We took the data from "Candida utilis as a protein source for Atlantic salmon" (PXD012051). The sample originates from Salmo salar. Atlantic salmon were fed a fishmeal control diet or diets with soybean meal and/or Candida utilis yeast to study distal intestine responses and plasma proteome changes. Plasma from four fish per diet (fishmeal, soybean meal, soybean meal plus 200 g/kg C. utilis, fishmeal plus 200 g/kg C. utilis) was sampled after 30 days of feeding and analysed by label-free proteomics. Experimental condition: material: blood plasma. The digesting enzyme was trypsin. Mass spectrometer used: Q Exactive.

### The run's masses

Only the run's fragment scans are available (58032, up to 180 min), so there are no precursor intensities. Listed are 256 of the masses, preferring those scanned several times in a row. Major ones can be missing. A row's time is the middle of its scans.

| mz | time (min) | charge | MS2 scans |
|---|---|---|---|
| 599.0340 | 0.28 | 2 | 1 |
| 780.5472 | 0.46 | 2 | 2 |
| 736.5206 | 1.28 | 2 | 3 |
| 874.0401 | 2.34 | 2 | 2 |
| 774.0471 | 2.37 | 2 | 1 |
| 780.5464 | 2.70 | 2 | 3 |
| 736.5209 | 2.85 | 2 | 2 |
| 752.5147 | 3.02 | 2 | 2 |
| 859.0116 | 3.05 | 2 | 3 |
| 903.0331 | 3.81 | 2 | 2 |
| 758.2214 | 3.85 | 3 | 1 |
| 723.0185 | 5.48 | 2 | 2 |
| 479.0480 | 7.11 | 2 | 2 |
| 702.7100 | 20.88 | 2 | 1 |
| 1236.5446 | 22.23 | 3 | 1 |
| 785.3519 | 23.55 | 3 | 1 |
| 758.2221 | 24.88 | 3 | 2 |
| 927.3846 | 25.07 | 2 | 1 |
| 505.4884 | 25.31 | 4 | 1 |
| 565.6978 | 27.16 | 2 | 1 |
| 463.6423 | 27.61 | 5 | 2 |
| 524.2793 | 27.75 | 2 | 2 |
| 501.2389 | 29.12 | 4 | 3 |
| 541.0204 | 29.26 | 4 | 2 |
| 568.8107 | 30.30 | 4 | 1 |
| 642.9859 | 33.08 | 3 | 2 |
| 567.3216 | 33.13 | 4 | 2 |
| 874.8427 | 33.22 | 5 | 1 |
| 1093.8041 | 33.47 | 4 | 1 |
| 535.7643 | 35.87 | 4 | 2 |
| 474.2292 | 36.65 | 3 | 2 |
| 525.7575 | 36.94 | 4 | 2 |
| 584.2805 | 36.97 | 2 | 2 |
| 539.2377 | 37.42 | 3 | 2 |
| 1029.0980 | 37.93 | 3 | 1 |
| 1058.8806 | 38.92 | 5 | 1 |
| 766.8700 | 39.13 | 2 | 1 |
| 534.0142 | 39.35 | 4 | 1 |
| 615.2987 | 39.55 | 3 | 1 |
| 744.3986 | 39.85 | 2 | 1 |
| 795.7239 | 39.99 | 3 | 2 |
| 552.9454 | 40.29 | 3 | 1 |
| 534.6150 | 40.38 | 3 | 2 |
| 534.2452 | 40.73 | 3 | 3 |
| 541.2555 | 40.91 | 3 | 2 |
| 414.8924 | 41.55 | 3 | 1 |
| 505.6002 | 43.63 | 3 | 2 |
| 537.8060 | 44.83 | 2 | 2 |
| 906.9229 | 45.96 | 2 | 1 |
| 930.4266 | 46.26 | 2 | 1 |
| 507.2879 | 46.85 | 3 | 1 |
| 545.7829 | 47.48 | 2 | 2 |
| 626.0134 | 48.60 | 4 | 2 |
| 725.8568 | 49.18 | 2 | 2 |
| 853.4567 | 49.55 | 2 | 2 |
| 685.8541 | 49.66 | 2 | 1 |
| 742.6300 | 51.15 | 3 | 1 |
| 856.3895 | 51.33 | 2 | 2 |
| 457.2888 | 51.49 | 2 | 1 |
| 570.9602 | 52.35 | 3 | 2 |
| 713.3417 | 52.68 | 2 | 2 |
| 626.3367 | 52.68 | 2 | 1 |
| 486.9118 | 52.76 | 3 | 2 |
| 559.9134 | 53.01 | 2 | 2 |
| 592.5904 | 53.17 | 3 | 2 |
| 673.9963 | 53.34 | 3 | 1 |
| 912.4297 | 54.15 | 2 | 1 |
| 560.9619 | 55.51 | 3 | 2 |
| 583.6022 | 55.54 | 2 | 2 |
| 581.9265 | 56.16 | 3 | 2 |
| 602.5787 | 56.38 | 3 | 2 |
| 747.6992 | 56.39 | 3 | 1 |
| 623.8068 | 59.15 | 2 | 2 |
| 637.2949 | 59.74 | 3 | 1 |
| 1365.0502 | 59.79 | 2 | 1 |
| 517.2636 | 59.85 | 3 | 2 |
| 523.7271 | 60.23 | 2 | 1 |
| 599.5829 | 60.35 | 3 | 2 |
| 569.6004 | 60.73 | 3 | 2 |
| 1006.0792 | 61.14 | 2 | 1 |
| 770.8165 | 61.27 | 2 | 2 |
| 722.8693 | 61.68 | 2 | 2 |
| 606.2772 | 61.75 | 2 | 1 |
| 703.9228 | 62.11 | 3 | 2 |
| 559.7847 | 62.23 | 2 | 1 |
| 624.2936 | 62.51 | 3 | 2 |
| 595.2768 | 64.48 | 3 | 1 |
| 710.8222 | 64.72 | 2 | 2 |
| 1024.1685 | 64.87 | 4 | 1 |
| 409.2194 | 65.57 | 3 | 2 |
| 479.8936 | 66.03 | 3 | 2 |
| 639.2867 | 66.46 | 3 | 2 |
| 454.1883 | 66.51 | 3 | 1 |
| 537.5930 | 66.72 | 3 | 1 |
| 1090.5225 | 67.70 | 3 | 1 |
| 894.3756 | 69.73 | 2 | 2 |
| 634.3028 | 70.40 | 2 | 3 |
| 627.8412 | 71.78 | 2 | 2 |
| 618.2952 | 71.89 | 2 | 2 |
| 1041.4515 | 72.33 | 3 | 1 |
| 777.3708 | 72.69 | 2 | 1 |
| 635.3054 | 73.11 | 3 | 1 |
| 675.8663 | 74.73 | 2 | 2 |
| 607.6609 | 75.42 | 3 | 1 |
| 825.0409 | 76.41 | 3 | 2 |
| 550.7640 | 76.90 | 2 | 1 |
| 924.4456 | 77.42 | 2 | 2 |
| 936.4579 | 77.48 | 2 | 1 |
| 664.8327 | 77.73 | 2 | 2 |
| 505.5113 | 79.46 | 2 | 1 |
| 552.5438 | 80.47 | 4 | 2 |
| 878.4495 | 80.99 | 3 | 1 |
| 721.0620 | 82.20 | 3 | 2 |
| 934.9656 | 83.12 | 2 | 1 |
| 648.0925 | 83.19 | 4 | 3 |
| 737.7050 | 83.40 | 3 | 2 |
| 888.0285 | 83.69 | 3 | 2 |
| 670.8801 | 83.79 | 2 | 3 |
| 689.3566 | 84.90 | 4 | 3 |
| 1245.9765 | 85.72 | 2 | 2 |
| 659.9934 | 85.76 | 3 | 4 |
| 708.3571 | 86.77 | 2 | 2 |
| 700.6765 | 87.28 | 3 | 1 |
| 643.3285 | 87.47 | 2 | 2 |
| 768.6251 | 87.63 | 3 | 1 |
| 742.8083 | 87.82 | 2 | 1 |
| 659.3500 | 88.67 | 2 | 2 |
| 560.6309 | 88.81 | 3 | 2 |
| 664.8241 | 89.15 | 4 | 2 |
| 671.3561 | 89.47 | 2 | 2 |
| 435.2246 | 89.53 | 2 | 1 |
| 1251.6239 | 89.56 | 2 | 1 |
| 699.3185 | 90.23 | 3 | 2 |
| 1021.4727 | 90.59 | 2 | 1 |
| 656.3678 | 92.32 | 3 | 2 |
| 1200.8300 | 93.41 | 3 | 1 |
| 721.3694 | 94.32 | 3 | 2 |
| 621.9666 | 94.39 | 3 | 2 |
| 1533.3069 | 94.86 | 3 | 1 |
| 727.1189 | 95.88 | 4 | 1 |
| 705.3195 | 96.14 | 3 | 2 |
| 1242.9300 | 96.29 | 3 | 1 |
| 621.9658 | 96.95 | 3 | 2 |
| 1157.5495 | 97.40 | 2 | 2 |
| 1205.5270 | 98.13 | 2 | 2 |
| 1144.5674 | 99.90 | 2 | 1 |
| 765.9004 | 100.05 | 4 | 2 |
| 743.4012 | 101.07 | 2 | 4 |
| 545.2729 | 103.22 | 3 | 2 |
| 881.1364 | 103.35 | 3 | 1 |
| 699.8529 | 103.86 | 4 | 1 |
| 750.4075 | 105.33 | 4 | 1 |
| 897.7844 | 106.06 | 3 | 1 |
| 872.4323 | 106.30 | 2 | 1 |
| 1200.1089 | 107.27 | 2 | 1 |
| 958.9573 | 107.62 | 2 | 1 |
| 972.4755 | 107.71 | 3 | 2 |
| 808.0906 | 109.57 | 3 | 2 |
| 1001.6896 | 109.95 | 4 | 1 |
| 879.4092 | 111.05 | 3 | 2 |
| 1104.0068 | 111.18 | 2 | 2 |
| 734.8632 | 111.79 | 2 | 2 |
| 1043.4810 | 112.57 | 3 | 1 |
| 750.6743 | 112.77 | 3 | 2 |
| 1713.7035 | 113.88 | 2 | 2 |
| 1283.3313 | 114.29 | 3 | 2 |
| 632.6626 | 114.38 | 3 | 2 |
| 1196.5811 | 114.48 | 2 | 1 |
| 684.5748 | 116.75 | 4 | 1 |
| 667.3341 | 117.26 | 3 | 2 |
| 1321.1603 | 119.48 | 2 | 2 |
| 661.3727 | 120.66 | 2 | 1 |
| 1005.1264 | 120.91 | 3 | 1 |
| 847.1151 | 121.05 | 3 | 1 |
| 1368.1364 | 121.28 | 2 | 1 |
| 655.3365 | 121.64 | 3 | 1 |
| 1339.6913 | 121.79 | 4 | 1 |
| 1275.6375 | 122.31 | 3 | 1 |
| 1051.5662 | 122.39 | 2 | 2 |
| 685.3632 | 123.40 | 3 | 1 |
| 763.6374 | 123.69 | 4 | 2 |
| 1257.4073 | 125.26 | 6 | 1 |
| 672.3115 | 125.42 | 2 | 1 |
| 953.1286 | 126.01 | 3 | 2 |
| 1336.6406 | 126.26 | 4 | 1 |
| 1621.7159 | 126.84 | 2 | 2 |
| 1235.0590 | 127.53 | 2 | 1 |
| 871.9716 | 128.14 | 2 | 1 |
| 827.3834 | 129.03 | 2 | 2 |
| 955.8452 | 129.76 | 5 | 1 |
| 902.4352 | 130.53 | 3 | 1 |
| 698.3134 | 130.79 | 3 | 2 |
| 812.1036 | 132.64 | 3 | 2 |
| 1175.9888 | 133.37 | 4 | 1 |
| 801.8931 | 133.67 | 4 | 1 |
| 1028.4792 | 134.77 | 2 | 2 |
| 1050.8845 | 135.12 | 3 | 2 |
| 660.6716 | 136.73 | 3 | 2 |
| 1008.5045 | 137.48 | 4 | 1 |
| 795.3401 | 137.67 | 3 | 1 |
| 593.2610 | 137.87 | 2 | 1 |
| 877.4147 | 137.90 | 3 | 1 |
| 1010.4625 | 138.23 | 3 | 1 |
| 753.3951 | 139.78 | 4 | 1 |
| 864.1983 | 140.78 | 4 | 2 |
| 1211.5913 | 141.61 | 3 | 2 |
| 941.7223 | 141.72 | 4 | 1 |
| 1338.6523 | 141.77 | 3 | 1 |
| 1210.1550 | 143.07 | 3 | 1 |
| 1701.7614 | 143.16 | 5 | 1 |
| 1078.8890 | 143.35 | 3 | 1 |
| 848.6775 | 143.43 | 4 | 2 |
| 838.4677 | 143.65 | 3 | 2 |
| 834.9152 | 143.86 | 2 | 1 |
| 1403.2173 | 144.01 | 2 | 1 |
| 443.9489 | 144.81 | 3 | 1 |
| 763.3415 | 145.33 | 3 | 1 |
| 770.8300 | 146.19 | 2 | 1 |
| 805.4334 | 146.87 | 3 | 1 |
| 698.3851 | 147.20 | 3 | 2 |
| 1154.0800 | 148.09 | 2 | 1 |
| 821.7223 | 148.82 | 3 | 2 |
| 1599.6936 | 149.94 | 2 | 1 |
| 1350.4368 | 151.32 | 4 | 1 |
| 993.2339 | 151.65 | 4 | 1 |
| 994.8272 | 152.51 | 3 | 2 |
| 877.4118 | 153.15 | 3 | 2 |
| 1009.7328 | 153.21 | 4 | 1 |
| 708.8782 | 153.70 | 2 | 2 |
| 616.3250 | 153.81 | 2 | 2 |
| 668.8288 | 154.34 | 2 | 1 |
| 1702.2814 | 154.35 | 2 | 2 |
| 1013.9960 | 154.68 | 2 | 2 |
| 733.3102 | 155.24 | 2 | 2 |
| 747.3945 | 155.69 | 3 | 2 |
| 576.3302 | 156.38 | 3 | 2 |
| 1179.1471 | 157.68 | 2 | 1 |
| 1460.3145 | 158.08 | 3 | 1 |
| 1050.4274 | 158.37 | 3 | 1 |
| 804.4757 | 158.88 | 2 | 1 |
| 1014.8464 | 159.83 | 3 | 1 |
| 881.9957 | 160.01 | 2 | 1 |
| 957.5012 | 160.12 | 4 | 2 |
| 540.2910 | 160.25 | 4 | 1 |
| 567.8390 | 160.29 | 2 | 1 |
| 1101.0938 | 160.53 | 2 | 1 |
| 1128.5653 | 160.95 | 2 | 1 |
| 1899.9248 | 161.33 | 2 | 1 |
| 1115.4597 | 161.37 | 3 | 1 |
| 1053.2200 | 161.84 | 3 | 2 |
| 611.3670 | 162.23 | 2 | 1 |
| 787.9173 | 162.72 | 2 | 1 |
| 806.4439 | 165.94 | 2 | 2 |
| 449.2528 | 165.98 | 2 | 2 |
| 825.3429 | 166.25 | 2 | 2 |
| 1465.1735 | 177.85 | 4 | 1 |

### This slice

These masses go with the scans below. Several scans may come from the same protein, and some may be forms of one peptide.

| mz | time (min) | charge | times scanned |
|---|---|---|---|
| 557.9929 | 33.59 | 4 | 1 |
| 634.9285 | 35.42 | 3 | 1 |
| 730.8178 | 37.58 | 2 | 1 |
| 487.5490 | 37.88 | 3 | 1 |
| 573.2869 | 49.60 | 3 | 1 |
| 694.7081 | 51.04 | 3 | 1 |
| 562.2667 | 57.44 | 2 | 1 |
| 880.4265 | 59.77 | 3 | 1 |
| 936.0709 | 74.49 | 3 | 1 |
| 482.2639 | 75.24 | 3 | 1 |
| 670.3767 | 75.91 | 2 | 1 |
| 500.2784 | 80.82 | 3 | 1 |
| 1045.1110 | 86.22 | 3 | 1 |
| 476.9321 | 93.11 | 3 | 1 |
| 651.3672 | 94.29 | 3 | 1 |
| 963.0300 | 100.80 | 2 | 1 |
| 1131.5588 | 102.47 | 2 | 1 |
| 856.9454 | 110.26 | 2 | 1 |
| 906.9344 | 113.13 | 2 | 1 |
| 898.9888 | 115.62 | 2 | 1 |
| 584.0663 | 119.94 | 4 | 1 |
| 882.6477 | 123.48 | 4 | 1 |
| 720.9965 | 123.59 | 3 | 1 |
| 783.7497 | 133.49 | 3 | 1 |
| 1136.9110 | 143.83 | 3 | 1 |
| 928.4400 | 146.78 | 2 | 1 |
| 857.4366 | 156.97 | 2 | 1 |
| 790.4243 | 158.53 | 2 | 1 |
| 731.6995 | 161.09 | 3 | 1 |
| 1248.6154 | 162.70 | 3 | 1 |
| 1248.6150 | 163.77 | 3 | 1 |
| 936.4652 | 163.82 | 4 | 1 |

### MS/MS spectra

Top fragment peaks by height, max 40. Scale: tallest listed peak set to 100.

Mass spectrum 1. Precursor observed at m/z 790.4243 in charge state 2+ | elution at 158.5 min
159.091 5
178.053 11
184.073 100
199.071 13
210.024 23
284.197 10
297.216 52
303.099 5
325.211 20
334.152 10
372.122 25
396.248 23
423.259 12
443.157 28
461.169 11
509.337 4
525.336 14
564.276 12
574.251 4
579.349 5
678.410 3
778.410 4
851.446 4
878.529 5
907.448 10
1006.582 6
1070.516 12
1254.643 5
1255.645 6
Assignments: [(423.259, "y3 +YLK"), (579.349, "y5 +GV"), (678.410, "y6 +V"), (878.529, "y8 +TV"), (1006.582, "y9 +Q"), (303.099, "b2 +(+42.01)-ME"), (461.169, "b4 +SA"), (574.251, "b5 +I"), (372.122, "b3-H2O"), (443.157, "b4-H2O")]
ID: (+42.01)-MESAIQTVVGVYLK
Estimated confidence: 99%
From: Protein S100-A16-like (s10ag, M4V3J1)

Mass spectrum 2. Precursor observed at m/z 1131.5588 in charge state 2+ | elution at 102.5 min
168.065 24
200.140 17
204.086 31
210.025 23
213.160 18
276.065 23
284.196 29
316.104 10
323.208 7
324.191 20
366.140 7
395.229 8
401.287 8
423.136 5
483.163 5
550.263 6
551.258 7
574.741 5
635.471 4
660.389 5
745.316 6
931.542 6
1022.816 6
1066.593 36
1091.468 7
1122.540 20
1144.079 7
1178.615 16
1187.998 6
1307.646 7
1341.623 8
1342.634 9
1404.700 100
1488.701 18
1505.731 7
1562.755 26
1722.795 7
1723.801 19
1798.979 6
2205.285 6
Assignments: [(401.287, "y3 +ILR"), (660.389, "y5 +MQ"), (931.542, "y8 +SAI"), (1178.615, "y10 +C(+57.02)S"), (1307.646, "y11 +E"), (1404.700, "y12 +P"), (1505.731, "y13 +T"), (1562.755, "y14 +G"), (1722.795, "y15 +C(+57.02)"), (1488.701, "y13-NH3"), (323.208, "b3-H2O"), (324.191, "b3-NH3"), (395.229, "b4-NH3"), (200.140, "a2"), (1122.540, "prec-H2O 2+"), (213.160, "int(VL)"), (284.196, "int(VLA)")]
ID: QVLAQC(+57.02)GTPEC(+57.02)SSAIMQILR
Estimated confidence: 90%
From: Apolipoprotein B-100 isoform X1 (apobb.1, A0A1S3M8X5)

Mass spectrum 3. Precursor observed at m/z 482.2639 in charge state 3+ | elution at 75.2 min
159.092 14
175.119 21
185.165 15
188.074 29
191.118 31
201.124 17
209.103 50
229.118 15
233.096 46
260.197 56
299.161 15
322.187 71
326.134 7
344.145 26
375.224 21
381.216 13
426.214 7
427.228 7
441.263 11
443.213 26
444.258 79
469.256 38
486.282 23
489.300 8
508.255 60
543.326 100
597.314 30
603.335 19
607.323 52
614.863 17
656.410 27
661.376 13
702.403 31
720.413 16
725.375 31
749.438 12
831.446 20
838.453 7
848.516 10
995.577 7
Assignments: [(175.119, "y1 +R"), (508.255, "y4 +SM(+15.99)V"), (607.323, "y5 +V"), (720.413, "y6 +L"), (209.103, "b2 +AH"), (322.187, "b3 +L"), (469.256, "b4 +F"), (597.314, "b5 +Q"), (299.161, "b5 2+"), (725.375, "b6 +Q"), (838.453, "b7 +L"), (444.258, "y4-CH4SO"), (543.326, "y5-CH4SO"), (656.410, "y6-CH4SO"), (702.403, "y6-H2O"), (831.446, "y7-NH3"), (441.263, "a4")]
ID: AHLFQQLVSM(+15.99)VR
Estimated confidence: 99%
From: Apolipoprotein B-100 isoform X1 (apobb.1, A0A1S3M8X5)

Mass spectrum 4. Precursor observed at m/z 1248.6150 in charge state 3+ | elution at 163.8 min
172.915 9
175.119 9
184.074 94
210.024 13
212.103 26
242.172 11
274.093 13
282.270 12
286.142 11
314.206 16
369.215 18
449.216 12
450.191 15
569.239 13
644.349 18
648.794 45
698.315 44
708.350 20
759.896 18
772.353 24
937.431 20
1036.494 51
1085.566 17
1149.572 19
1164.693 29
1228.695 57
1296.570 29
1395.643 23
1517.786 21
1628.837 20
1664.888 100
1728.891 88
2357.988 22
Assignments: [(175.119, "y1 +R"), (708.350, "y6"), (937.431, "y8 +ND"), (1036.494, "y9 +V"), (1149.572, "y10 +L"), (1517.786, "y14"), (1728.891, "y16 +PN"), (1296.570, "b12"), (1395.643, "b13 +V"), (1664.888, "y16-CH4SO"), (286.142, "int(VDA)"), (369.215, "int(PSAL)")]
ID: TFDNSAFEVDAVVFAMGLVPNPSALLVNDM(+15.99)LAMAR with an M+2 precursor
Estimated confidence: 55%
Could also be: TFDNSAFEVDAVVFAMGLVPNPSALLVNDMLAM(+15.99)AR with an M+2 precursor (prob. 35%)
The peaks do not settle the modification site.
From: Apolipoprotein B-100 isoform X1 (apobb.1, A0A1S3M8X5)

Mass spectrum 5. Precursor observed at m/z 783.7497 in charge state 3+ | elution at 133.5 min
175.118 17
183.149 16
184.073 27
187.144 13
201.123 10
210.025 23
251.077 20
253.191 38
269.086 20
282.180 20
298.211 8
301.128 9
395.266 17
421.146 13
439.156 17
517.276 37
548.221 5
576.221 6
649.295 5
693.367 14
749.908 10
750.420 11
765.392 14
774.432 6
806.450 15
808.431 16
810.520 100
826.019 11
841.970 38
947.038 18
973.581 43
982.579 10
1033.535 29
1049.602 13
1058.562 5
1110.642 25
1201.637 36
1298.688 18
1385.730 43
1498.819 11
Assignments: [(175.118, "y1 +R"), (810.520, "y7"), (973.581, "y8 +Y"), (1110.642, "y9 +H"), (1298.688, "y11 +GM"), (1385.730, "y12 +S"), (693.367, "y12 2+"), (1498.819, "y13 +I"), (749.908, "y13 2+"), (806.450, "y14 2+ +L"), (841.970, "y15 2+ +A"), (947.038, "y17 2+ +PL"), (269.086, "b2 +DH(+15.99)"), (251.077, "b2-H2O"), (439.156, "b4-H2O"), (649.295, "b6-H2O"), (1033.535, "b10-H2O"), (517.276, "b10-H2O 2+"), (201.123, "int(IS)"), (282.180, "int(PLA)"), (298.211, "int(LAL)"), (301.128, "int(HY)"), (395.266, "int(PLAL)")]
ID: DH(+15.99)TSPLALISGMHYPLAQLIR
Estimated confidence: 75%
From: Apolipoprotein B-100 isoform X1 (apobb.1, A0A1S3M8X5), if the peptide is right

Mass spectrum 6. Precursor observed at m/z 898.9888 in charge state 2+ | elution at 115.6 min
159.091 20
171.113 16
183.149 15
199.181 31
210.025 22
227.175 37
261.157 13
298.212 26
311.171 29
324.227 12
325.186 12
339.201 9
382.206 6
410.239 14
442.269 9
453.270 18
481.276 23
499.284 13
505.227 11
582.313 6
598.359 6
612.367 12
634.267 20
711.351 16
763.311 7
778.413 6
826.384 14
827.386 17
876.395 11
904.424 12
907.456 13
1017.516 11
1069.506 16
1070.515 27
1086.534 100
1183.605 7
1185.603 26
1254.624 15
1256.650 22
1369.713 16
Assignments: [(261.157, "y2 +NK"), (505.227, "y4 +EN(+0.98)"), (634.267, "y5 +E"), (763.311, "y6 +E"), (876.395, "y7 +L"), (1086.534, "y9 +PL"), (1185.603, "y10 +V"), (1256.650, "y11 +A"), (1369.713, "y12 +L"), (171.113, "b2 +GI"), (612.367, "b7"), (1069.506, "y9-NH3"), (339.201, "b4-H2O"), (410.239, "b5-H2O"), (199.181, "int(LL-CO)"), (227.175, "int(LL)"), (324.227, "int(PLL)"), (453.270, "int(PLLE)"), (582.313, "int(PLLEE)")]
ID: GIVSALAVPLLEEEN(+0.98)NK
Estimated confidence: 90%
Could also be: GIVSALAVPLLEEENN(+0.98)K (prob. 5%)
The peaks do not settle the modification site.
From: Apolipoprotein B-100 isoform X1 (apobb.1, A0A1S3M8X5)

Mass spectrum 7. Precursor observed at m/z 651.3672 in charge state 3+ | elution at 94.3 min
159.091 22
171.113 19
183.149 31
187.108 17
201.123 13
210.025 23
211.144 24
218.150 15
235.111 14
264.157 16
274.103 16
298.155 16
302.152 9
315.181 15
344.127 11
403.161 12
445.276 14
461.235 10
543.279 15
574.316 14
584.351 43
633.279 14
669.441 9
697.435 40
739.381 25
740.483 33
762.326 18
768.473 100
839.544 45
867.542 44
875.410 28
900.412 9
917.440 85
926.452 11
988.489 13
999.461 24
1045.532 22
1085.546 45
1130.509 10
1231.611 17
Assignments: [(633.279, "y5"), (762.326, "y6 +E"), (875.410, "y7 +L"), (988.489, "y8 +L"), (1085.546, "y9 +P"), (543.279, "y9 2+"), (584.351, "b6"), (697.435, "b7 +L"), (768.473, "b8 +A"), (867.542, "b9 +V"), (669.441, "a7"), (839.544, "a9")]
ID: RGIVSALAVPLLEEENNK
Estimated confidence: 90%
From: Apolipoprotein B-100 isoform X1 (apobb.1, A0A1S3M8X5)

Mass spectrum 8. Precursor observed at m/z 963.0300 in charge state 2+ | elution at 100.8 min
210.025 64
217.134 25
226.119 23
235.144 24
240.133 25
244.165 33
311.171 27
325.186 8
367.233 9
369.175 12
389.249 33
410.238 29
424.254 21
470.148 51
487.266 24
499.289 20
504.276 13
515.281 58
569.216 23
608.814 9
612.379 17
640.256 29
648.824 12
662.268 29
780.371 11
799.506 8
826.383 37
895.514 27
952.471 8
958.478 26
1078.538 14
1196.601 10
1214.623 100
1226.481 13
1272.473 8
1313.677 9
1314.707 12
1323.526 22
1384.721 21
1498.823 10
Against scan 6, this peptide measures about 128.08 Da heavier. The peaks in common include scan 6's b7. Shifted by that mass: that scan's y2 to 389.249 (y3 here), y9 to 1214.623 (y10 here), y10 to 1313.677 (y11 here), y11 to 1384.721 (y12 here).
Assignments: [(389.249, "y3 +NKK"), (504.276, "y4 +N(+0.98)"), (1214.623, "y10"), (1313.677, "y11 +V"), (1384.721, "y12 +A"), (612.379, "b7"), (1196.601, "y10-H2O"), (410.238, "b5-H2O")]
ID: GIVSALAVPLLEEEN(+0.98)NKK
Estimated confidence: 80%
From: Apolipoprotein B-100 isoform X1 (apobb.1, A0A1S3M8X5), if the peptide is right

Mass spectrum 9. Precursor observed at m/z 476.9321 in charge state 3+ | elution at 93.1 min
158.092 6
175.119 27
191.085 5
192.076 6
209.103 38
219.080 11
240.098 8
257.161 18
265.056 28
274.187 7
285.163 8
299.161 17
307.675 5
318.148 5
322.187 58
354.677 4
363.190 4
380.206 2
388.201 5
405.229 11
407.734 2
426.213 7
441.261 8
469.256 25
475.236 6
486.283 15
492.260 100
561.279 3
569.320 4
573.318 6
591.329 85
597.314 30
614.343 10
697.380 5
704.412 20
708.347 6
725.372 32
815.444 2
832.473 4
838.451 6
Relative to scan 3, the neutral mass is about 16.00 Da lighter. Shared peaks include that scan's b2, b3, b4, b5, b5 2+, b6, b7 and y1. Moved by the same mass: scan 3's y4 to 492.260, y5 to 591.329, y6 to 704.412.
Assignments: [(175.119, "y1 +R"), (274.187, "y2 +V"), (405.229, "y3 +M"), (492.260, "y4 +S"), (591.329, "y5 +V"), (704.412, "y6 +L"), (832.473, "y7 +Q"), (209.103, "b2 +AH"), (322.187, "b3 +L"), (469.256, "b4 +F"), (597.314, "b5 +Q"), (299.161, "b5 2+"), (725.372, "b6 +Q"), (363.190, "b6 2+"), (838.451, "b7 +L"), (158.092, "y1-NH3"), (257.161, "y2-NH3"), (388.201, "y3-NH3"), (475.236, "y4-NH3"), (573.318, "y5-H2O"), (815.444, "y7-NH3"), (407.734, "y7-H2O 2+"), (708.347, "b6-NH3"), (354.677, "b6-NH3 2+"), (441.261, "a4"), (569.320, "a5"), (697.380, "a6"), (191.085, "int(SM-CO)"), (219.080, "int(SM)"), (318.148, "int(VSM)")]
ID: AHLFQQLVSMVR
Estimated confidence: 99%
From: Apolipoprotein B-100 isoform X1 (apobb.1, A0A1S3M8X5)

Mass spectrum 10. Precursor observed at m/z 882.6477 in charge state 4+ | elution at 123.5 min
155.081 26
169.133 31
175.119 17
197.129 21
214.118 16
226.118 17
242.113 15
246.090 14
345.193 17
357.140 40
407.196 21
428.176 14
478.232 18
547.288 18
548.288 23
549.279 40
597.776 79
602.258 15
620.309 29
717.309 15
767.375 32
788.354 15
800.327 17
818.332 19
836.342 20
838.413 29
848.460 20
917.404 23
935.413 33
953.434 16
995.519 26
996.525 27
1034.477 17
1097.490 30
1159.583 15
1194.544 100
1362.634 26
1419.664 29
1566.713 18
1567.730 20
Assignments: [(407.196, "y3 +MEK"), (478.232, "y4 +A"), (620.309, "y6 +AA"), (767.375, "y7 +F"), (838.413, "y8 +A"), (953.434, "y9 +D"), (1097.490, "y11 +GS"), (1194.544, "y12 +P"), (597.776, "y12 2+"), (1362.634, "y14 +PA"), (1419.664, "y15 +G"), (1566.713, "y16 +F"), (836.342, "b8"), (935.413, "b9 +V"), (1034.477, "b10 +V"), (242.113, "b3-H2O"), (602.258, "b6-H2O"), (818.332, "b8-H2O"), (917.404, "b9-H2O"), (155.081, "int(GP)"), (169.133, "int(PV-CO)"), (197.129, "int(PV)"), (214.118, "int(VN)"), (226.118, "int(GPA)"), (246.090, "int(NM)"), (357.140, "int(PGSD)"), (428.176, "int(PGSDA)"), (1567.730, "y16 isotope")]
ID: TTGC(+57.02)SLSEVVNMDAEGNPVFGPAPGSDAFAAAMEK
Estimated confidence: 90%
From: Apolipoprotein B-100 isoform X1 (apobb.1, A0A1S3M8X5)

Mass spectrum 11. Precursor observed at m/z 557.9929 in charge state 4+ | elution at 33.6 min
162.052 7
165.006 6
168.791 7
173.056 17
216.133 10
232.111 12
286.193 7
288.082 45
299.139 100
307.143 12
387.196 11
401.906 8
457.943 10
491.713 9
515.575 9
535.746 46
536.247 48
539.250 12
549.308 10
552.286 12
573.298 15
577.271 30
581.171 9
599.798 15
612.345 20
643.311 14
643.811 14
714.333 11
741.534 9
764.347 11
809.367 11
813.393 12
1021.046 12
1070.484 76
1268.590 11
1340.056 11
Assignments: [(307.143, "y2 +C(+57.02)K"), (577.271, "y5 +NGV"), (714.333, "y6 +H"), (813.393, "y7 +V"), (1070.484, "y9 +PC(+57.02)"), (535.746, "y9 2+"), (599.798, "y10 2+ +K"), (643.311, "y11 2+ +S"), (515.575, "y13 3+ +C(+57.02)V"), (539.250, "y14 3+ +A"), (1268.590, "y11-NH3"), (764.347, "y13-NH3 2+"), (299.139, "a2"), (173.056, "int(DG)"), (216.133, "int(SK)"), (288.082, "int(DGD)"), (536.247, "y9 2+ isotope"), (643.811, "y11 2+ isotope")]
ID: YYDGDAC(+57.02)VSKPC(+57.02)VHNGVC(+57.02)K
Estimated confidence: 99%
From: coagulation factor Xa (f10, A0A1S3MXE9)

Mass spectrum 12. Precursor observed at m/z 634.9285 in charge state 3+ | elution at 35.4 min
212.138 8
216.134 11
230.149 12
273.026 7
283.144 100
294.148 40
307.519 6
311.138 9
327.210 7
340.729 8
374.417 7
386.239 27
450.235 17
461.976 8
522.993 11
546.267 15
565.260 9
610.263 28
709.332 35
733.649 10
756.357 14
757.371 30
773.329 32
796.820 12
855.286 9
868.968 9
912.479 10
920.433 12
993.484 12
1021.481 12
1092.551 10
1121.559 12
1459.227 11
Assignments: [(294.148, "y2 +M(+15.99)K"), (450.235, "y4 +GV"), (610.263, "y5 +C(+57.02)"), (773.329, "y6 +Y"), (796.820, "y13 2+"), (311.138, "b2 +FY"), (230.149, "y2-CH4SO"), (386.239, "y4-CH4SO"), (546.267, "y5-CH4SO"), (709.332, "y6-CH4SO"), (283.144, "a2"), (216.134, "int(SK)")]
ID: FYSKGEC(+57.02)EEYC(+57.02)GVM(+15.99)K
Estimated confidence: 90%
From: Protein AMBP (AMBP, B5XD04)

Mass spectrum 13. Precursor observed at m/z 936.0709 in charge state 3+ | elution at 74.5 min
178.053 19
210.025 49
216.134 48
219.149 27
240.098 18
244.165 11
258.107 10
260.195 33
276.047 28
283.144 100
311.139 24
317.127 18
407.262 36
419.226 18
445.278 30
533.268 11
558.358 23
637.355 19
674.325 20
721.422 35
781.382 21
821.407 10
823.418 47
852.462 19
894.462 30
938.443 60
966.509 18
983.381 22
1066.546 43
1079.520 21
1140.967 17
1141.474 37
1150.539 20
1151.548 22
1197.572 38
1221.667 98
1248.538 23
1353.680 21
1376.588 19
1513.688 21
Compared with scan 12, this peptide measures about 903.43 Da heavier. The peaks in common include scan 12's b2. Shifted by that mass, divided by the ion's charge: scan 12's y2 to 1197.572 (y10 here), y4 to 1353.680 (y12 here), y5 to 1513.688 (y13 here), y13 2+ to 1248.538 (y21 2+ here).
Assignments: [(260.195, "y2 +LK"), (407.262, "y3 +F"), (637.355, "y5 +TE"), (823.418, "y7 +GE"), (938.443, "y8 +D"), (1066.546, "y9 +K"), (1197.572, "y10 +M"), (1353.680, "y12 +GV"), (1513.688, "y13 +C(+57.02)"), (1140.967, "y19 2+"), (1248.538, "y21 2+ +SK"), (311.139, "b2 +FY"), (983.381, "b8-H2O"), (283.144, "a2"), (216.134, "int(SK)"), (317.127, "int(C(+57.02)GV)"), (1141.474, "y19 2+ isotope")]
ID: FYSKGEC(+57.02)EEYC(+57.02)GVMKDGETEFLK
Estimated confidence: 99%
From: Protein AMBP (AMBP, B5XD04)
Another precursor seems to contribute: FVSNNEANVLTFNTNGK/2 at m/z 934.96, with y4 419.226, y5 533.268, y7 781.382, y8 894.462

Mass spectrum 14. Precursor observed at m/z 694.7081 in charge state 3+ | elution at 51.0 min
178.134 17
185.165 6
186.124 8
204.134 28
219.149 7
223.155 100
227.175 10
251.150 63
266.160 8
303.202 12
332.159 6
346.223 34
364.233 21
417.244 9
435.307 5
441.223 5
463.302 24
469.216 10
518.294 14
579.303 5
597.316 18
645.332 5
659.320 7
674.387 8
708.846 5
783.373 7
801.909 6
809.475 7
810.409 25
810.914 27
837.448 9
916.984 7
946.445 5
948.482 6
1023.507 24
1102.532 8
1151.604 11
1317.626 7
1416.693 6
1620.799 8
Assignments: [(204.134, "y2 +GK"), (303.202, "y3 +V"), (417.244, "y4 +N"), (518.294, "y5 +T"), (674.387, "y7 +GV"), (837.448, "y8 +Y"), (1023.507, "y10 +GE"), (1151.604, "y11 +K"), (810.409, "y15 2+"), (251.150, "b2 +HI"), (364.233, "b3 +L"), (463.302, "b4 +V"), (186.124, "y2-H2O"), (948.482, "y9-H2O"), (346.223, "b3-H2O"), (223.155, "a2"), (435.307, "a4"), (227.175, "int(IL)"), (266.160, "int(HK)"), (332.159, "int(PFS)"), (469.216, "int(PFSH)"), (597.316, "int(PFSHK)"), (810.914, "y15 2+ isotope")]
ID: HILVPFSHKGEYGVTNVGK
Estimated confidence: 99%
From: Apolipoprotein B-100 isoform X1 (apobb.1, A0A1S3M8X5)

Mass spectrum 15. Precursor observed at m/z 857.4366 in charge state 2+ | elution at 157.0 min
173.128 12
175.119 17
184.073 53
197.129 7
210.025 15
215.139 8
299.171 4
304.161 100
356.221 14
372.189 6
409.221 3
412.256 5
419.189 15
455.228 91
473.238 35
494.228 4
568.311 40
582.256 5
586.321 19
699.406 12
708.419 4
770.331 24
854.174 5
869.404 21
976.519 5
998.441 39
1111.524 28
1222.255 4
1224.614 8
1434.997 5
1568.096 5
Assignments: [(175.119, "y1 +R"), (304.161, "y2 +E"), (419.189, "y3 +N(+0.98)"), (582.256, "y4 +Y"), (770.331, "y6 +ST"), (869.404, "y7 +V"), (998.441, "y8 +E"), (1111.524, "y9 +L"), (1224.614, "y10 +L"), (372.189, "b3-NH3"), (473.238, "b4-NH3"), (586.321, "b5-NH3"), (699.406, "b6-NH3"), (197.129, "int(LT-H2O)"), (215.139, "int(LT)")]
ID: QFLTLLEVSTYN(+0.98)ER
Estimated confidence: 99%
From: Apolipoprotein B-100 isoform X1 (apobb.1, A0A1S3M8X5)

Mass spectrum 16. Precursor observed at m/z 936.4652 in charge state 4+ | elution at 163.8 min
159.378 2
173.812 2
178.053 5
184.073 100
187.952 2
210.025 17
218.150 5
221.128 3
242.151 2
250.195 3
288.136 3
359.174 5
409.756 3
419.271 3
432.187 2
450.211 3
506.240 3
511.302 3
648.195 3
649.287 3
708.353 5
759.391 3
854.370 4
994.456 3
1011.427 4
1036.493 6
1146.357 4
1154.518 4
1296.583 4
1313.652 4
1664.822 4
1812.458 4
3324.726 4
Assignments: [(708.353, "y6"), (1036.493, "y9 +VND"), (759.391, "y14 2+"), (1011.427, "b9"), (1296.583, "b12 +DAV"), (221.128, "a2")]
ID: TFDNSAFEVDAVVFAMGLVPNPSALLVNDMLAM(+15.99)AR with an M+1 precursor
Estimated confidence: 35%
Could also be: TFDNSAFEVDAVVFAMGLVPNPSALLVNDM(+15.99)LAMAR with an M+1 precursor (prob. 25%)
The peaks do not settle the modification site.
From: Apolipoprotein B-100 isoform X1 (apobb.1, A0A1S3M8X5), if the peptide is right

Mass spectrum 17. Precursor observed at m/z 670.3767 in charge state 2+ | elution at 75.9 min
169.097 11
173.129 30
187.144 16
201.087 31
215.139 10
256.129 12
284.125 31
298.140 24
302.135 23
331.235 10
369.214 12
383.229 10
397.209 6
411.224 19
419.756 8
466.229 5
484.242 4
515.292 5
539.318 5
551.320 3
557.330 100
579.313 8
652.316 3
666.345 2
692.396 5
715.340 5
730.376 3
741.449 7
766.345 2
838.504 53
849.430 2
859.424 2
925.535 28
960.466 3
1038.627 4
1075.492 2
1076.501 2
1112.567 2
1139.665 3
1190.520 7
Assignments: [(331.235, "y3 +ALK"), (557.330, "y5 +PE"), (741.449, "y7 +AI"), (838.504, "y8 +P"), (419.756, "y8 2+"), (925.535, "y9 +S"), (1038.627, "y10 +L"), (1139.665, "y11 +T"), (201.087, "b2 +AE"), (302.135, "b3 +T"), (539.318, "y5-H2O"), (284.125, "b3-H2O"), (397.209, "b4-H2O"), (484.242, "b5-H2O"), (169.097, "int(PA)"), (187.144, "int(TL-CO)"), (215.139, "int(TL)"), (256.129, "int(SPA)"), (298.140, "int(PEA)"), (369.214, "int(LSPA)"), (411.224, "int(AIPE)"), (579.313, "int(PAIPEA)")]
ID: AETLSPAIPEALK
Estimated confidence: 99%
From: Apolipoprotein B-100 isoform X1 (apobb.1, A0A1S3M8X5)

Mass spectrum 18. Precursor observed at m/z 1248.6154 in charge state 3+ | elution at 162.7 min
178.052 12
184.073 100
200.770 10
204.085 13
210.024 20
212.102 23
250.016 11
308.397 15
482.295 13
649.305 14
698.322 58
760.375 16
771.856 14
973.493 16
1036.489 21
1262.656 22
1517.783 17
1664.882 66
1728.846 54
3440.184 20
Assignments: [(1036.489, "y9"), (1262.656, "y11 +LL"), (1517.783, "y14 +PSA"), (1728.846, "y16 +PN"), (1664.882, "y16-CH4SO"), (482.295, "int(PSALL)")]
ID: TFDNSAFEVDAVVFAMGLVPNPSALLVNDM(+15.99)LAMAR with an M+2 precursor
Estimated confidence: 30%
Could also be: TFDNSAFEVDAVVFAMGLVPNPSALLVNDMLAM(+15.99)AR with an M+2 precursor (prob. 20%); TFDNSAFEVDAVVFAMGLVPN(+0.98)PSALLVNDM(+15.99)LAMAR with an M+1 precursor (prob. 5%)
From: Apolipoprotein B-100 isoform X1 (apobb.1, A0A1S3M8X5), if the peptide is right

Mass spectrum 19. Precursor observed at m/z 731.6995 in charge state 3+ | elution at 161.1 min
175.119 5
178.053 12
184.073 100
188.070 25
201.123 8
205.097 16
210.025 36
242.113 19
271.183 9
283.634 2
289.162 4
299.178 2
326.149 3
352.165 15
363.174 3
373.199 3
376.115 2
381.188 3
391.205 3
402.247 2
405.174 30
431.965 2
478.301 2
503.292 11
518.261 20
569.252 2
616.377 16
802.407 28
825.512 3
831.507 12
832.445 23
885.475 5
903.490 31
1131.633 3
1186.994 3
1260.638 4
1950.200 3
Assignments: [(175.119, "y1 +R"), (289.162, "y2 +N"), (402.247, "y3 +L"), (503.292, "y4 +T"), (616.377, "y5 +I"), (832.445, "y7 +TD"), (903.490, "y8 +A"), (1260.638, "y11 +EDI"), (242.113, "b2 +(+26.02)-TN"), (405.174, "b3 +Y"), (518.261, "b4 +I"), (802.407, "b7 +VNA"), (885.475, "y8-H2O"), (376.115, "int(MED)")]
ID: (+26.02)-TNYIVNAMEDIATDITLNR
Estimated confidence: 85%
From: Apolipoprotein B-100 isoform X1 (apobb.1, A0A1S3M8X5)

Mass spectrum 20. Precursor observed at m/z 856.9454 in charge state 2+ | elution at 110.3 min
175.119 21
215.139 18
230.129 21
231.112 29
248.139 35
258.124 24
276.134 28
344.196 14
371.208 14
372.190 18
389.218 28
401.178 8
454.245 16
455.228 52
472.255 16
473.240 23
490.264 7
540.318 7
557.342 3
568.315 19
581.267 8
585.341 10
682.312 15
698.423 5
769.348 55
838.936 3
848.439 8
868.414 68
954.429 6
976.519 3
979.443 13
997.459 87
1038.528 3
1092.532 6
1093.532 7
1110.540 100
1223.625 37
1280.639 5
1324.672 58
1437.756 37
Against scan 15, the neutral mass is about 0.98 Da lighter. Recurring here: that scan's y1. Moved by the same mass: that scan's y4 to 581.267, y6 to 769.348, y7 to 868.414, y8 to 997.459, y9 to 1110.540.
Assignments: [(175.119, "y1 +R"), (581.267, "y4 +YNE"), (682.312, "y5 +T"), (769.348, "y6 +S"), (868.414, "y7 +V"), (997.459, "y8 +E"), (1110.540, "y9 +L"), (1223.625, "y10 +L"), (1324.672, "y11 +T"), (1437.756, "y12 +L"), (276.134, "b2 +QF"), (389.218, "b3 +L"), (490.264, "b4 +T"), (401.178, "y3-NH3"), (979.443, "y8-H2O"), (1092.532, "y9-H2O"), (258.124, "b2-H2O"), (371.208, "b3-H2O"), (372.190, "b3-NH3"), (472.255, "b4-H2O"), (473.240, "b4-NH3"), (585.341, "b5-H2O"), (698.423, "b6-H2O"), (248.139, "a2"), (848.439, "prec-NH3 2+"), (215.139, "int(LT)"), (1093.532, "y9-H2O isotope")]
ID: QFLTLLEVSTYNER
Estimated confidence: 99%
From: Apolipoprotein B-100 isoform X1 (apobb.1, A0A1S3M8X5)

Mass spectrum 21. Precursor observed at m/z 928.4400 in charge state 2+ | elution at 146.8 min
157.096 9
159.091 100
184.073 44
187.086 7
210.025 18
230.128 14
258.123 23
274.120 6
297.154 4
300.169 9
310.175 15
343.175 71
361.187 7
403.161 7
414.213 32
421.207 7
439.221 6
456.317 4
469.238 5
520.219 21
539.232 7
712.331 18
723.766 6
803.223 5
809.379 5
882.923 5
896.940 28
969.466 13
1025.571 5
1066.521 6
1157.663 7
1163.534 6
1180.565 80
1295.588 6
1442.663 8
Assignments: [(310.175, "y2 +YK"), (439.221, "y3 +E"), (712.331, "y5 +C(+57.02)L"), (969.466, "y8 +SGL"), (1180.565, "y10 +PN"), (1295.588, "y11 +D"), (1442.663, "y12 +F"), (157.096, "b1 +(+43.01)-I"), (343.175, "b2 +W"), (414.213, "b3 +A"), (421.207, "y3-H2O"), (1163.534, "y10-NH3"), (230.128, "int(WA-CO)"), (258.123, "int(WA)"), (274.120, "int(LC(+57.02))"), (403.161, "int(C(+57.02)LE)"), (469.238, "int(PNSGL)"), (520.219, "int(WAFD)"), (159.091, "Imm-W")]
ID: (+43.01)-IWAFDPNSGLC(+57.02)LEYK
Estimated confidence: 90%
From: Protein AMBP (AMBP, B5XD04)

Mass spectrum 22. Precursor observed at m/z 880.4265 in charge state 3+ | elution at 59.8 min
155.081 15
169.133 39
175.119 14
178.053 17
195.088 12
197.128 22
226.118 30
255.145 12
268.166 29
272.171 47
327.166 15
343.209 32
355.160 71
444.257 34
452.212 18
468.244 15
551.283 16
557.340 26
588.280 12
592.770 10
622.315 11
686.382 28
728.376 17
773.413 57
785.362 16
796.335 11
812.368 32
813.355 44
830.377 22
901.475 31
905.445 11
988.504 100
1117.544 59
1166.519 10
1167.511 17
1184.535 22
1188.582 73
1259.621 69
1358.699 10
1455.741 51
Assignments: [(175.119, "y1 +R"), (272.171, "y2 +P"), (343.209, "y3 +A"), (444.257, "y4 +T"), (557.340, "y5 +I"), (686.382, "y6 +E"), (773.413, "y7 +S"), (901.475, "y8 +Q"), (988.504, "y9 +S"), (1117.544, "y10 +E"), (1188.582, "y11 +A"), (1259.621, "y12 +A"), (1358.699, "y13 +V"), (1455.741, "y14 +P"), (728.376, "y14 2+"), (905.445, "y18 2+"), (830.377, "b7"), (1184.535, "b11"), (592.770, "b11 2+"), (255.145, "y2-NH3"), (812.368, "b7-H2O"), (813.355, "b7-NH3"), (1166.519, "b11-H2O"), (1167.511, "b11-NH3"), (155.081, "int(PG)"), (169.133, "int(PV-CO)"), (197.128, "int(PV)"), (226.118, "int(PGA)"), (268.166, "int(IPG)"), (355.160, "int(PGAE)"), (452.212, "int(PGAEP)"), (468.244, "int(PVAAE)"), (551.283, "int(PGAEPV)")]
ID: QNKGEC(+57.02)IPGAEPVAAESQSEITAPR
Estimated confidence: 99%
From: Protein AMBP (AMBP, B5XD04)

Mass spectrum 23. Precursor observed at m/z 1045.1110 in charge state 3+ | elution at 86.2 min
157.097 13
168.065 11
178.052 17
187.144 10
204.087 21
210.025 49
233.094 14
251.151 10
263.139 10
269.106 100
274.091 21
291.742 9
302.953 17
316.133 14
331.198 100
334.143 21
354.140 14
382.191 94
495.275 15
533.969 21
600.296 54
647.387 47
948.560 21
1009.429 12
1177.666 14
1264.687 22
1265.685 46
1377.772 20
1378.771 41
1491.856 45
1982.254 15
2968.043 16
Assignments: none
ID: unknown

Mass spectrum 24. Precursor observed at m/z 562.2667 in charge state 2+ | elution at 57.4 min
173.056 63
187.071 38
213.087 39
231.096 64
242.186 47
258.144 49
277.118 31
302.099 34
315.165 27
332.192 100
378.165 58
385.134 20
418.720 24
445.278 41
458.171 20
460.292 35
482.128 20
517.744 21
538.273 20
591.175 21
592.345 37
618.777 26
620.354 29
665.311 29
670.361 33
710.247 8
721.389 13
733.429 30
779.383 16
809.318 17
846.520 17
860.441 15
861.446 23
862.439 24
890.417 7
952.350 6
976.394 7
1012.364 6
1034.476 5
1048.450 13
Assignments: [(332.192, "y3 +KAN"), (445.278, "y4 +L"), (592.345, "y5 +F"), (721.389, "y6 +E"), (173.056, "b2 +DG"), (302.099, "b3 +E"), (187.071, "y2-NH3"), (315.165, "y3-NH3"), (385.134, "b4-H2O"), (378.165, "int(TEF)"), (460.292, "int(FLKA)")]
ID: DGETEFLKAN
Estimated confidence: 99%
From: Protein AMBP (AMBP, B5XD04)

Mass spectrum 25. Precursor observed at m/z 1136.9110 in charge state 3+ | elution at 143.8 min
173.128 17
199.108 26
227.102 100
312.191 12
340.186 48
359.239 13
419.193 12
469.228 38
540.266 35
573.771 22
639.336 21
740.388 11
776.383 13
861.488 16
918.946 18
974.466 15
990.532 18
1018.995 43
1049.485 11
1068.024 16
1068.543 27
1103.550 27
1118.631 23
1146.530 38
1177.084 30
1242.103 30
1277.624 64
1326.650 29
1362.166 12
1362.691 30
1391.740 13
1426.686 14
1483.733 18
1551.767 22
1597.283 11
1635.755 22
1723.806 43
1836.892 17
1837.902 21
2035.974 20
Assignments: [(359.239, "y3 +ALR"), (861.488, "y7"), (990.532, "y8 +E"), (1118.631, "y9 +K"), (1391.740, "y12 +TGD"), (1551.767, "y13 +C(+57.02)"), (776.383, "y13 2+"), (1723.806, "y15 +GD"), (1836.892, "y16 +L"), (918.946, "y16 2+"), (740.388, "b7"), (974.466, "y17-NH3 2+"), (173.128, "a2"), (340.186, "int(PEI)"), (419.193, "int(AEFA)"), (469.228, "int(PEIE)"), (540.266, "int(PEIEA)"), (639.336, "int(PEIEAV)"), (1837.902, "y16 isotope")]
ID: VTPEIEAVAEFAVSQLGDC(+57.02)TGDKEQNFLALR with an M+1 precursor
Estimated confidence: 85%
From: a variant or close relative of Apolipoprotein B-100 isoform X1 (apobb.1, A0A1S3M8X5)

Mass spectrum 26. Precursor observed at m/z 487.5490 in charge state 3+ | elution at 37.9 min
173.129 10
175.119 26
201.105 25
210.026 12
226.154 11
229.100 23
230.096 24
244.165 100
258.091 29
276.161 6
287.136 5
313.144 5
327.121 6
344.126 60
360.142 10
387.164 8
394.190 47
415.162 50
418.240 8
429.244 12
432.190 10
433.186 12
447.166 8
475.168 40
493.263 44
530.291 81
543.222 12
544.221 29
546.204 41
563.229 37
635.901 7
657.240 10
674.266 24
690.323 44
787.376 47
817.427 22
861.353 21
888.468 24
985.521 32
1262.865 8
Assignments: [(244.165, "y2 +PK"), (429.244, "y4 +GQ"), (530.291, "y5 +T"), (690.323, "y6 +C(+57.02)"), (787.376, "y7 +P"), (394.190, "y7 2+"), (229.100, "b2 +MP"), (360.142, "b3 +M"), (475.168, "b4 +D"), (546.204, "b5 +A"), (674.266, "b6 +Q"), (226.154, "y2-H2O"), (657.240, "b6-NH3"), (201.105, "a2"), (230.096, "int(PC(+57.02)-CO)"), (258.091, "int(PC(+57.02))"), (287.136, "int(TGQ)"), (344.126, "int(PMD)"), (415.162, "int(PMDA)"), (447.166, "int(C(+57.02)TGQ)"), (543.222, "int(PMDAQ)"), (544.221, "int(PC(+57.02)TGQ)")]
ID: MPMDAQPC(+57.02)TGQPK
Estimated confidence: 99%
From: Protein AMBP (AMBP, B5XD04)

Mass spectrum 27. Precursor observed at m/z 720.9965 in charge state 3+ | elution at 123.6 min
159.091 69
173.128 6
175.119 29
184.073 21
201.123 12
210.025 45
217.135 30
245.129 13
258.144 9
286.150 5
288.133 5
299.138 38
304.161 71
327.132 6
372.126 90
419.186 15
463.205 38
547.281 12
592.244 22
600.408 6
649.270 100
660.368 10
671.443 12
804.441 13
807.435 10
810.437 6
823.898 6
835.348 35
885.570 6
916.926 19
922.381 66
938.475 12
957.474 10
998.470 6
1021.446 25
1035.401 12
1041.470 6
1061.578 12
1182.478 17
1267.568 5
Assignments: [(175.119, "y1 +R"), (463.205, "y4 +GC(+57.02)A"), (592.244, "y5 +E"), (649.270, "y6 +G"), (835.348, "y7 +W"), (922.381, "y8 +S"), (1021.446, "y9 +V"), (1041.470, "b9"), (173.128, "int(VT-CO)"), (201.123, "int(VT)"), (258.144, "int(VTG)"), (288.133, "int(TW)"), (159.091, "Imm-W")]
ID: YGETWFVTGVVSWGEGC(+57.02)AR
Estimated confidence: 90%
From: coagulation factor Xa (f10, A0A1S3MXE9)

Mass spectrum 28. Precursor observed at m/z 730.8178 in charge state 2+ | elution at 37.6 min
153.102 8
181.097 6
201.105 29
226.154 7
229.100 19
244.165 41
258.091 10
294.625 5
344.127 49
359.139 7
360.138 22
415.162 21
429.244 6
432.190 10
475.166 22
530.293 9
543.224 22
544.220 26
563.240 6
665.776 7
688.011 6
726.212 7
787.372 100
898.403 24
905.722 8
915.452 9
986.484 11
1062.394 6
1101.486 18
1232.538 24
Same neutral mass as scan 26, at another charge and at about the same time. Recurring here: scan 26's b2, b3, b4, y2, y4, y5 and y7.
Assignments: [(244.165, "y2 +PK"), (429.244, "y4 +GQ"), (530.293, "y5 +T"), (787.372, "y7 +PC(+57.02)"), (986.484, "y9 +AQ"), (1101.486, "y10 +D"), (1232.538, "y11 +M"), (229.100, "b2 +MP"), (360.138, "b3 +M"), (475.166, "b4 +D"), (226.154, "y2-H2O"), (898.403, "y8-NH3"), (201.105, "a2"), (258.091, "int(PC(+57.02))"), (344.127, "int(PMD)"), (359.139, "int(PC(+57.02)T)"), (415.162, "int(PMDA)"), (543.224, "int(PMDAQ)"), (544.220, "int(PC(+57.02)TGQ)")]
ID: MPMDAQPC(+57.02)TGQPK
Estimated confidence: 99%
From: Protein AMBP (AMBP, B5XD04)

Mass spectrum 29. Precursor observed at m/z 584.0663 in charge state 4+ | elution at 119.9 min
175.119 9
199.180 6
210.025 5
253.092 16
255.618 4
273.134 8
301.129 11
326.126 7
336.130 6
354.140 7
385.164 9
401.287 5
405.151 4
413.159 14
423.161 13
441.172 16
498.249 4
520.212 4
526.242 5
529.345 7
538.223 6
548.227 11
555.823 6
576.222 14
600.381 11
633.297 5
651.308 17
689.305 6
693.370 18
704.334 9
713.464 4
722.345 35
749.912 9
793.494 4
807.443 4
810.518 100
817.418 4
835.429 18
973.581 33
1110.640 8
Assignments: [(175.119, "y1 +R"), (401.287, "y3 +LI"), (529.345, "y4 +Q"), (600.381, "y5 +A"), (713.464, "y6 +L"), (810.518, "y7 +P"), (973.581, "y8 +Y"), (1110.640, "y9 +H"), (555.823, "y9 2+"), (693.370, "y12 2+ +SGM"), (749.912, "y13 2+ +I"), (253.092, "b2 +DH"), (354.140, "b3 +T"), (441.172, "b4 +S"), (538.223, "b5 +P"), (651.308, "b6 +L"), (722.345, "b7 +A"), (835.429, "b8 +L"), (793.494, "y7-NH3"), (336.130, "b3-H2O"), (423.161, "b4-H2O"), (520.212, "b5-H2O"), (633.297, "b6-H2O"), (704.334, "b7-H2O"), (817.418, "b8-H2O"), (273.134, "int(HY-CO)"), (301.129, "int(HY)"), (326.126, "int(GMH)"), (413.159, "int(SGMH)")]
ID: DHTSPLALISGMHYPLAQLIR
Estimated confidence: 99%
From: Apolipoprotein B-100 isoform X1 (apobb.1, A0A1S3M8X5)

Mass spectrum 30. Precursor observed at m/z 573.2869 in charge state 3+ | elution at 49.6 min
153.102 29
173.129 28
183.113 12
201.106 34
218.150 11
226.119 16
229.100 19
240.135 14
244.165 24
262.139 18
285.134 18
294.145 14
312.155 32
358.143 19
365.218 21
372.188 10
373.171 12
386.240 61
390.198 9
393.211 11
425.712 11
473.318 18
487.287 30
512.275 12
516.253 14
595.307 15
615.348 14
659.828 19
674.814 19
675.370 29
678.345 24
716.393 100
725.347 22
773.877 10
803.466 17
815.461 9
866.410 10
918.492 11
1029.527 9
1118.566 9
Assignments: [(262.139, "y2 +DK"), (390.198, "y3 +Q"), (675.370, "y6 +SVV"), (803.466, "y7 +K"), (918.492, "y8 +D"), (1118.566, "y10 +AE"), (595.307, "y11 2+ +A"), (659.828, "y12 2+ +E"), (725.347, "y13 2+ +M"), (773.877, "y14 2+ +P"), (516.253, "y14 3+"), (372.188, "y3-H2O"), (373.171, "y3-NH3"), (1029.527, "y9-H2O"), (153.102, "b2-H2O"), (358.143, "int(PME)")]
ID: GLPMEAAEDKSVVQDK with an M+1 precursor
Estimated confidence: 99%
From: Apolipoprotein B-100 isoform X1 (apobb.1, A0A1S3M8X5)

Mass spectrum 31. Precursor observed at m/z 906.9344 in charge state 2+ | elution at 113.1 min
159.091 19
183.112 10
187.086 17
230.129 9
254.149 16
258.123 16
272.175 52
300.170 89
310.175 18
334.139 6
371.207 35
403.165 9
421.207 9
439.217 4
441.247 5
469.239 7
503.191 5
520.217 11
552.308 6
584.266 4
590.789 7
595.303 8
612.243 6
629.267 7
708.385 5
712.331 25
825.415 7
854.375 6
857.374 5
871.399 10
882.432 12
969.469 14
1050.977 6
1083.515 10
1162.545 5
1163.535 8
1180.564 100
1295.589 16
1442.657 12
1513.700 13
Compared with scan 21, the neutral mass is about 43.01 Da lighter. Shared peaks include scan 21's y2, y3, y5, y8, y10, y11 and y12. Moved by the same mass: scan 21's b2 to 300.170, b3 to 371.207.
Assignments: [(310.175, "y2 +YK"), (439.217, "y3 +E"), (712.331, "y5 +C(+57.02)L"), (825.415, "y6 +L"), (882.432, "y7 +G"), (969.469, "y8 +S"), (1083.515, "y9 +N"), (1180.564, "y10 +P"), (590.789, "y10 2+"), (1295.589, "y11 +D"), (1442.657, "y12 +F"), (1513.700, "y13 +A"), (300.170, "b2 +IW"), (371.207, "b3 +A"), (421.207, "y3-H2O"), (1162.545, "y10-H2O"), (1163.535, "y10-NH3"), (272.175, "a2"), (230.129, "int(WA-CO)"), (258.123, "int(WA)"), (334.139, "int(AFD)"), (403.165, "int(C(+57.02)LE)"), (469.239, "int(PNSGL)"), (520.217, "int(WAFD)"), (629.267, "int(PNSGLC(+57.02))"), (159.091, "Imm-W")]
ID: IWAFDPNSGLC(+57.02)LEYK
Estimated confidence: 99%
From: Protein AMBP (AMBP, B5XD04)

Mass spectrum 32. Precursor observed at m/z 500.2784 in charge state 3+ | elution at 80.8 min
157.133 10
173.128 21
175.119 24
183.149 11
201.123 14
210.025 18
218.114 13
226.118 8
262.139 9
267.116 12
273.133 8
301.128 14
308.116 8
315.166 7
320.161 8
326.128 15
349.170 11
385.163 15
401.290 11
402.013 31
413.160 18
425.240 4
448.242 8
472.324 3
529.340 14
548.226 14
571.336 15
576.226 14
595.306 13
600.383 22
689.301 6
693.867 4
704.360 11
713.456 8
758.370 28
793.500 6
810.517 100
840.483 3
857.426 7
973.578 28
Relative to scan 29, the neutral mass is about 834.42 Da lighter. Shared peaks include scan 29's y1, y3, y4, y5, y6, y7 and y8.
Assignments: [(175.119, "y1 +R"), (401.290, "y3 +LI"), (529.340, "y4 +Q"), (600.383, "y5 +A"), (713.456, "y6 +L"), (810.517, "y7 +P"), (973.578, "y8 +Y"), (201.123, "b2 +IS"), (689.301, "b6"), (793.500, "y7-NH3"), (173.128, "a2"), (273.133, "int(HY-CO)"), (301.128, "int(HY)"), (326.128, "int(GMH)"), (413.160, "int(SGMH)")]
ID: ISGMHYPLAQLIR
Estimated confidence: 99%
From: Apolipoprotein B-100 isoform X1 (apobb.1, A0A1S3M8X5)

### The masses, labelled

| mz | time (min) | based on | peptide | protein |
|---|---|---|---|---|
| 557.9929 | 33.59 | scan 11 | YYDGDAC(+57.02)VSKPC(+57.02)VHNGVC(+57.02)K | f10 |
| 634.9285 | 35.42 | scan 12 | FYSKGEC(+57.02)EEYC(+57.02)GVM(+15.99)K | AMBP |
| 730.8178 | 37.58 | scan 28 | MPMDAQPC(+57.02)TGQPK | AMBP |
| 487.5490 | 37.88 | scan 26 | MPMDAQPC(+57.02)TGQPK | AMBP |
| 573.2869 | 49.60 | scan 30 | GLPMEAAEDKSVVQDK with an M+1 precursor | apobb.1 |
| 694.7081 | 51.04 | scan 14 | HILVPFSHKGEYGVTNVGK | apobb.1 |
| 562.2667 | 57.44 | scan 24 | DGETEFLKAN | AMBP |
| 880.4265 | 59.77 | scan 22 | QNKGEC(+57.02)IPGAEPVAAESQSEITAPR | AMBP |
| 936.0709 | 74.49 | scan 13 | FYSKGEC(+57.02)EEYC(+57.02)GVMKDGETEFLK | AMBP |
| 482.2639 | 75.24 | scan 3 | AHLFQQLVSM(+15.99)VR | apobb.1 |
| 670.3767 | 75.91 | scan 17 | AETLSPAIPEALK | apobb.1 |
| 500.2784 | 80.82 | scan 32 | ISGMHYPLAQLIR | apobb.1 |
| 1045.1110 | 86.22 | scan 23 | not assigned | - |
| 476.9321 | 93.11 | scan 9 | AHLFQQLVSMVR | apobb.1 |
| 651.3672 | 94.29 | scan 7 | RGIVSALAVPLLEEENNK | apobb.1 |
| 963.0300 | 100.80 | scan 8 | GIVSALAVPLLEEEN(+0.98)NKK (uncertain) | apobb.1, if the peptide is right |
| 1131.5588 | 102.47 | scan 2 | QVLAQC(+57.02)GTPEC(+57.02)SSAIMQILR | apobb.1 |
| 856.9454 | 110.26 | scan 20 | QFLTLLEVSTYNER | apobb.1 |
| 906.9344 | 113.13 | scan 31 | IWAFDPNSGLC(+57.02)LEYK | AMBP |
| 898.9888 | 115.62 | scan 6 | GIVSALAVPLLEEEN(+0.98)NK (site uncertain) | apobb.1 |
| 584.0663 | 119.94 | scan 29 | DHTSPLALISGMHYPLAQLIR | apobb.1 |
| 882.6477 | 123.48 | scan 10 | TTGC(+57.02)SLSEVVNMDAEGNPVFGPAPGSDAFAAAMEK | apobb.1 |
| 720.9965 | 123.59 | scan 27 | YGETWFVTGVVSWGEGC(+57.02)AR | f10 |
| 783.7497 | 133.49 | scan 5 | DH(+15.99)TSPLALISGMHYPLAQLIR (uncertain) | apobb.1, if the peptide is right |
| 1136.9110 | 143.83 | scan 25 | VTPEIEAVAEFAVSQLGDC(+57.02)TGDKEQNFLALR with an M+1 precursor | a variant or close relative of apobb.1 |
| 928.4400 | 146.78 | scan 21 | (+43.01)-IWAFDPNSGLC(+57.02)LEYK | AMBP |
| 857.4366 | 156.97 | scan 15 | QFLTLLEVSTYN(+0.98)ER | apobb.1 |
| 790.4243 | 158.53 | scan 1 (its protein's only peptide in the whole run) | (+42.01)-MESAIQTVVGVYLK | s10ag (rests on one peptide) |
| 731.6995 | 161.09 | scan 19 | (+26.02)-TNYIVNAMEDIATDITLNR | apobb.1 |
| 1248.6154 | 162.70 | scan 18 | TFDNSAFEVDAVVFAMGLVPNPSALLVNDM(+15.99)LAMAR with an M+2 precursor (only a guess) | apobb.1, if the peptide is right |
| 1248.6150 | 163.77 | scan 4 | TFDNSAFEVDAVVFAMGLVPNPSALLVNDM(+15.99)LAMAR with an M+2 precursor (site uncertain) | apobb.1 |
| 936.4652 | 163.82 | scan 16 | TFDNSAFEVDAVVFAMGLVPNPSALLVNDMLAM(+15.99)AR with an M+1 precursor (only a guess) | apobb.1, if the peptide is right |

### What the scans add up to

- Scans 2, 3, 4, 6, 7, 9, 10, 14, 15, 17, 19, 20, 25, 29, 30 and 32: 14 peptides of Apolipoprotein B-100 isoform X1 (apobb.1, A0A1S3M8X5) or of its close relatives. Scans 5, 8, 16 and 18 may belong here too.
- Scans 11 and 27: 2 peptides of coagulation factor Xa (f10, A0A1S3MXE9). These scans cover residues 81-99 and 429-447 of its 493 residues.
- Scans 12, 13, 21, 22, 24, 26, 28 and 31: 6 peptides of Protein AMBP (AMBP, B5XD04). These scans cover residues 182-206, 295-322 and 333-357 of its 357 residues.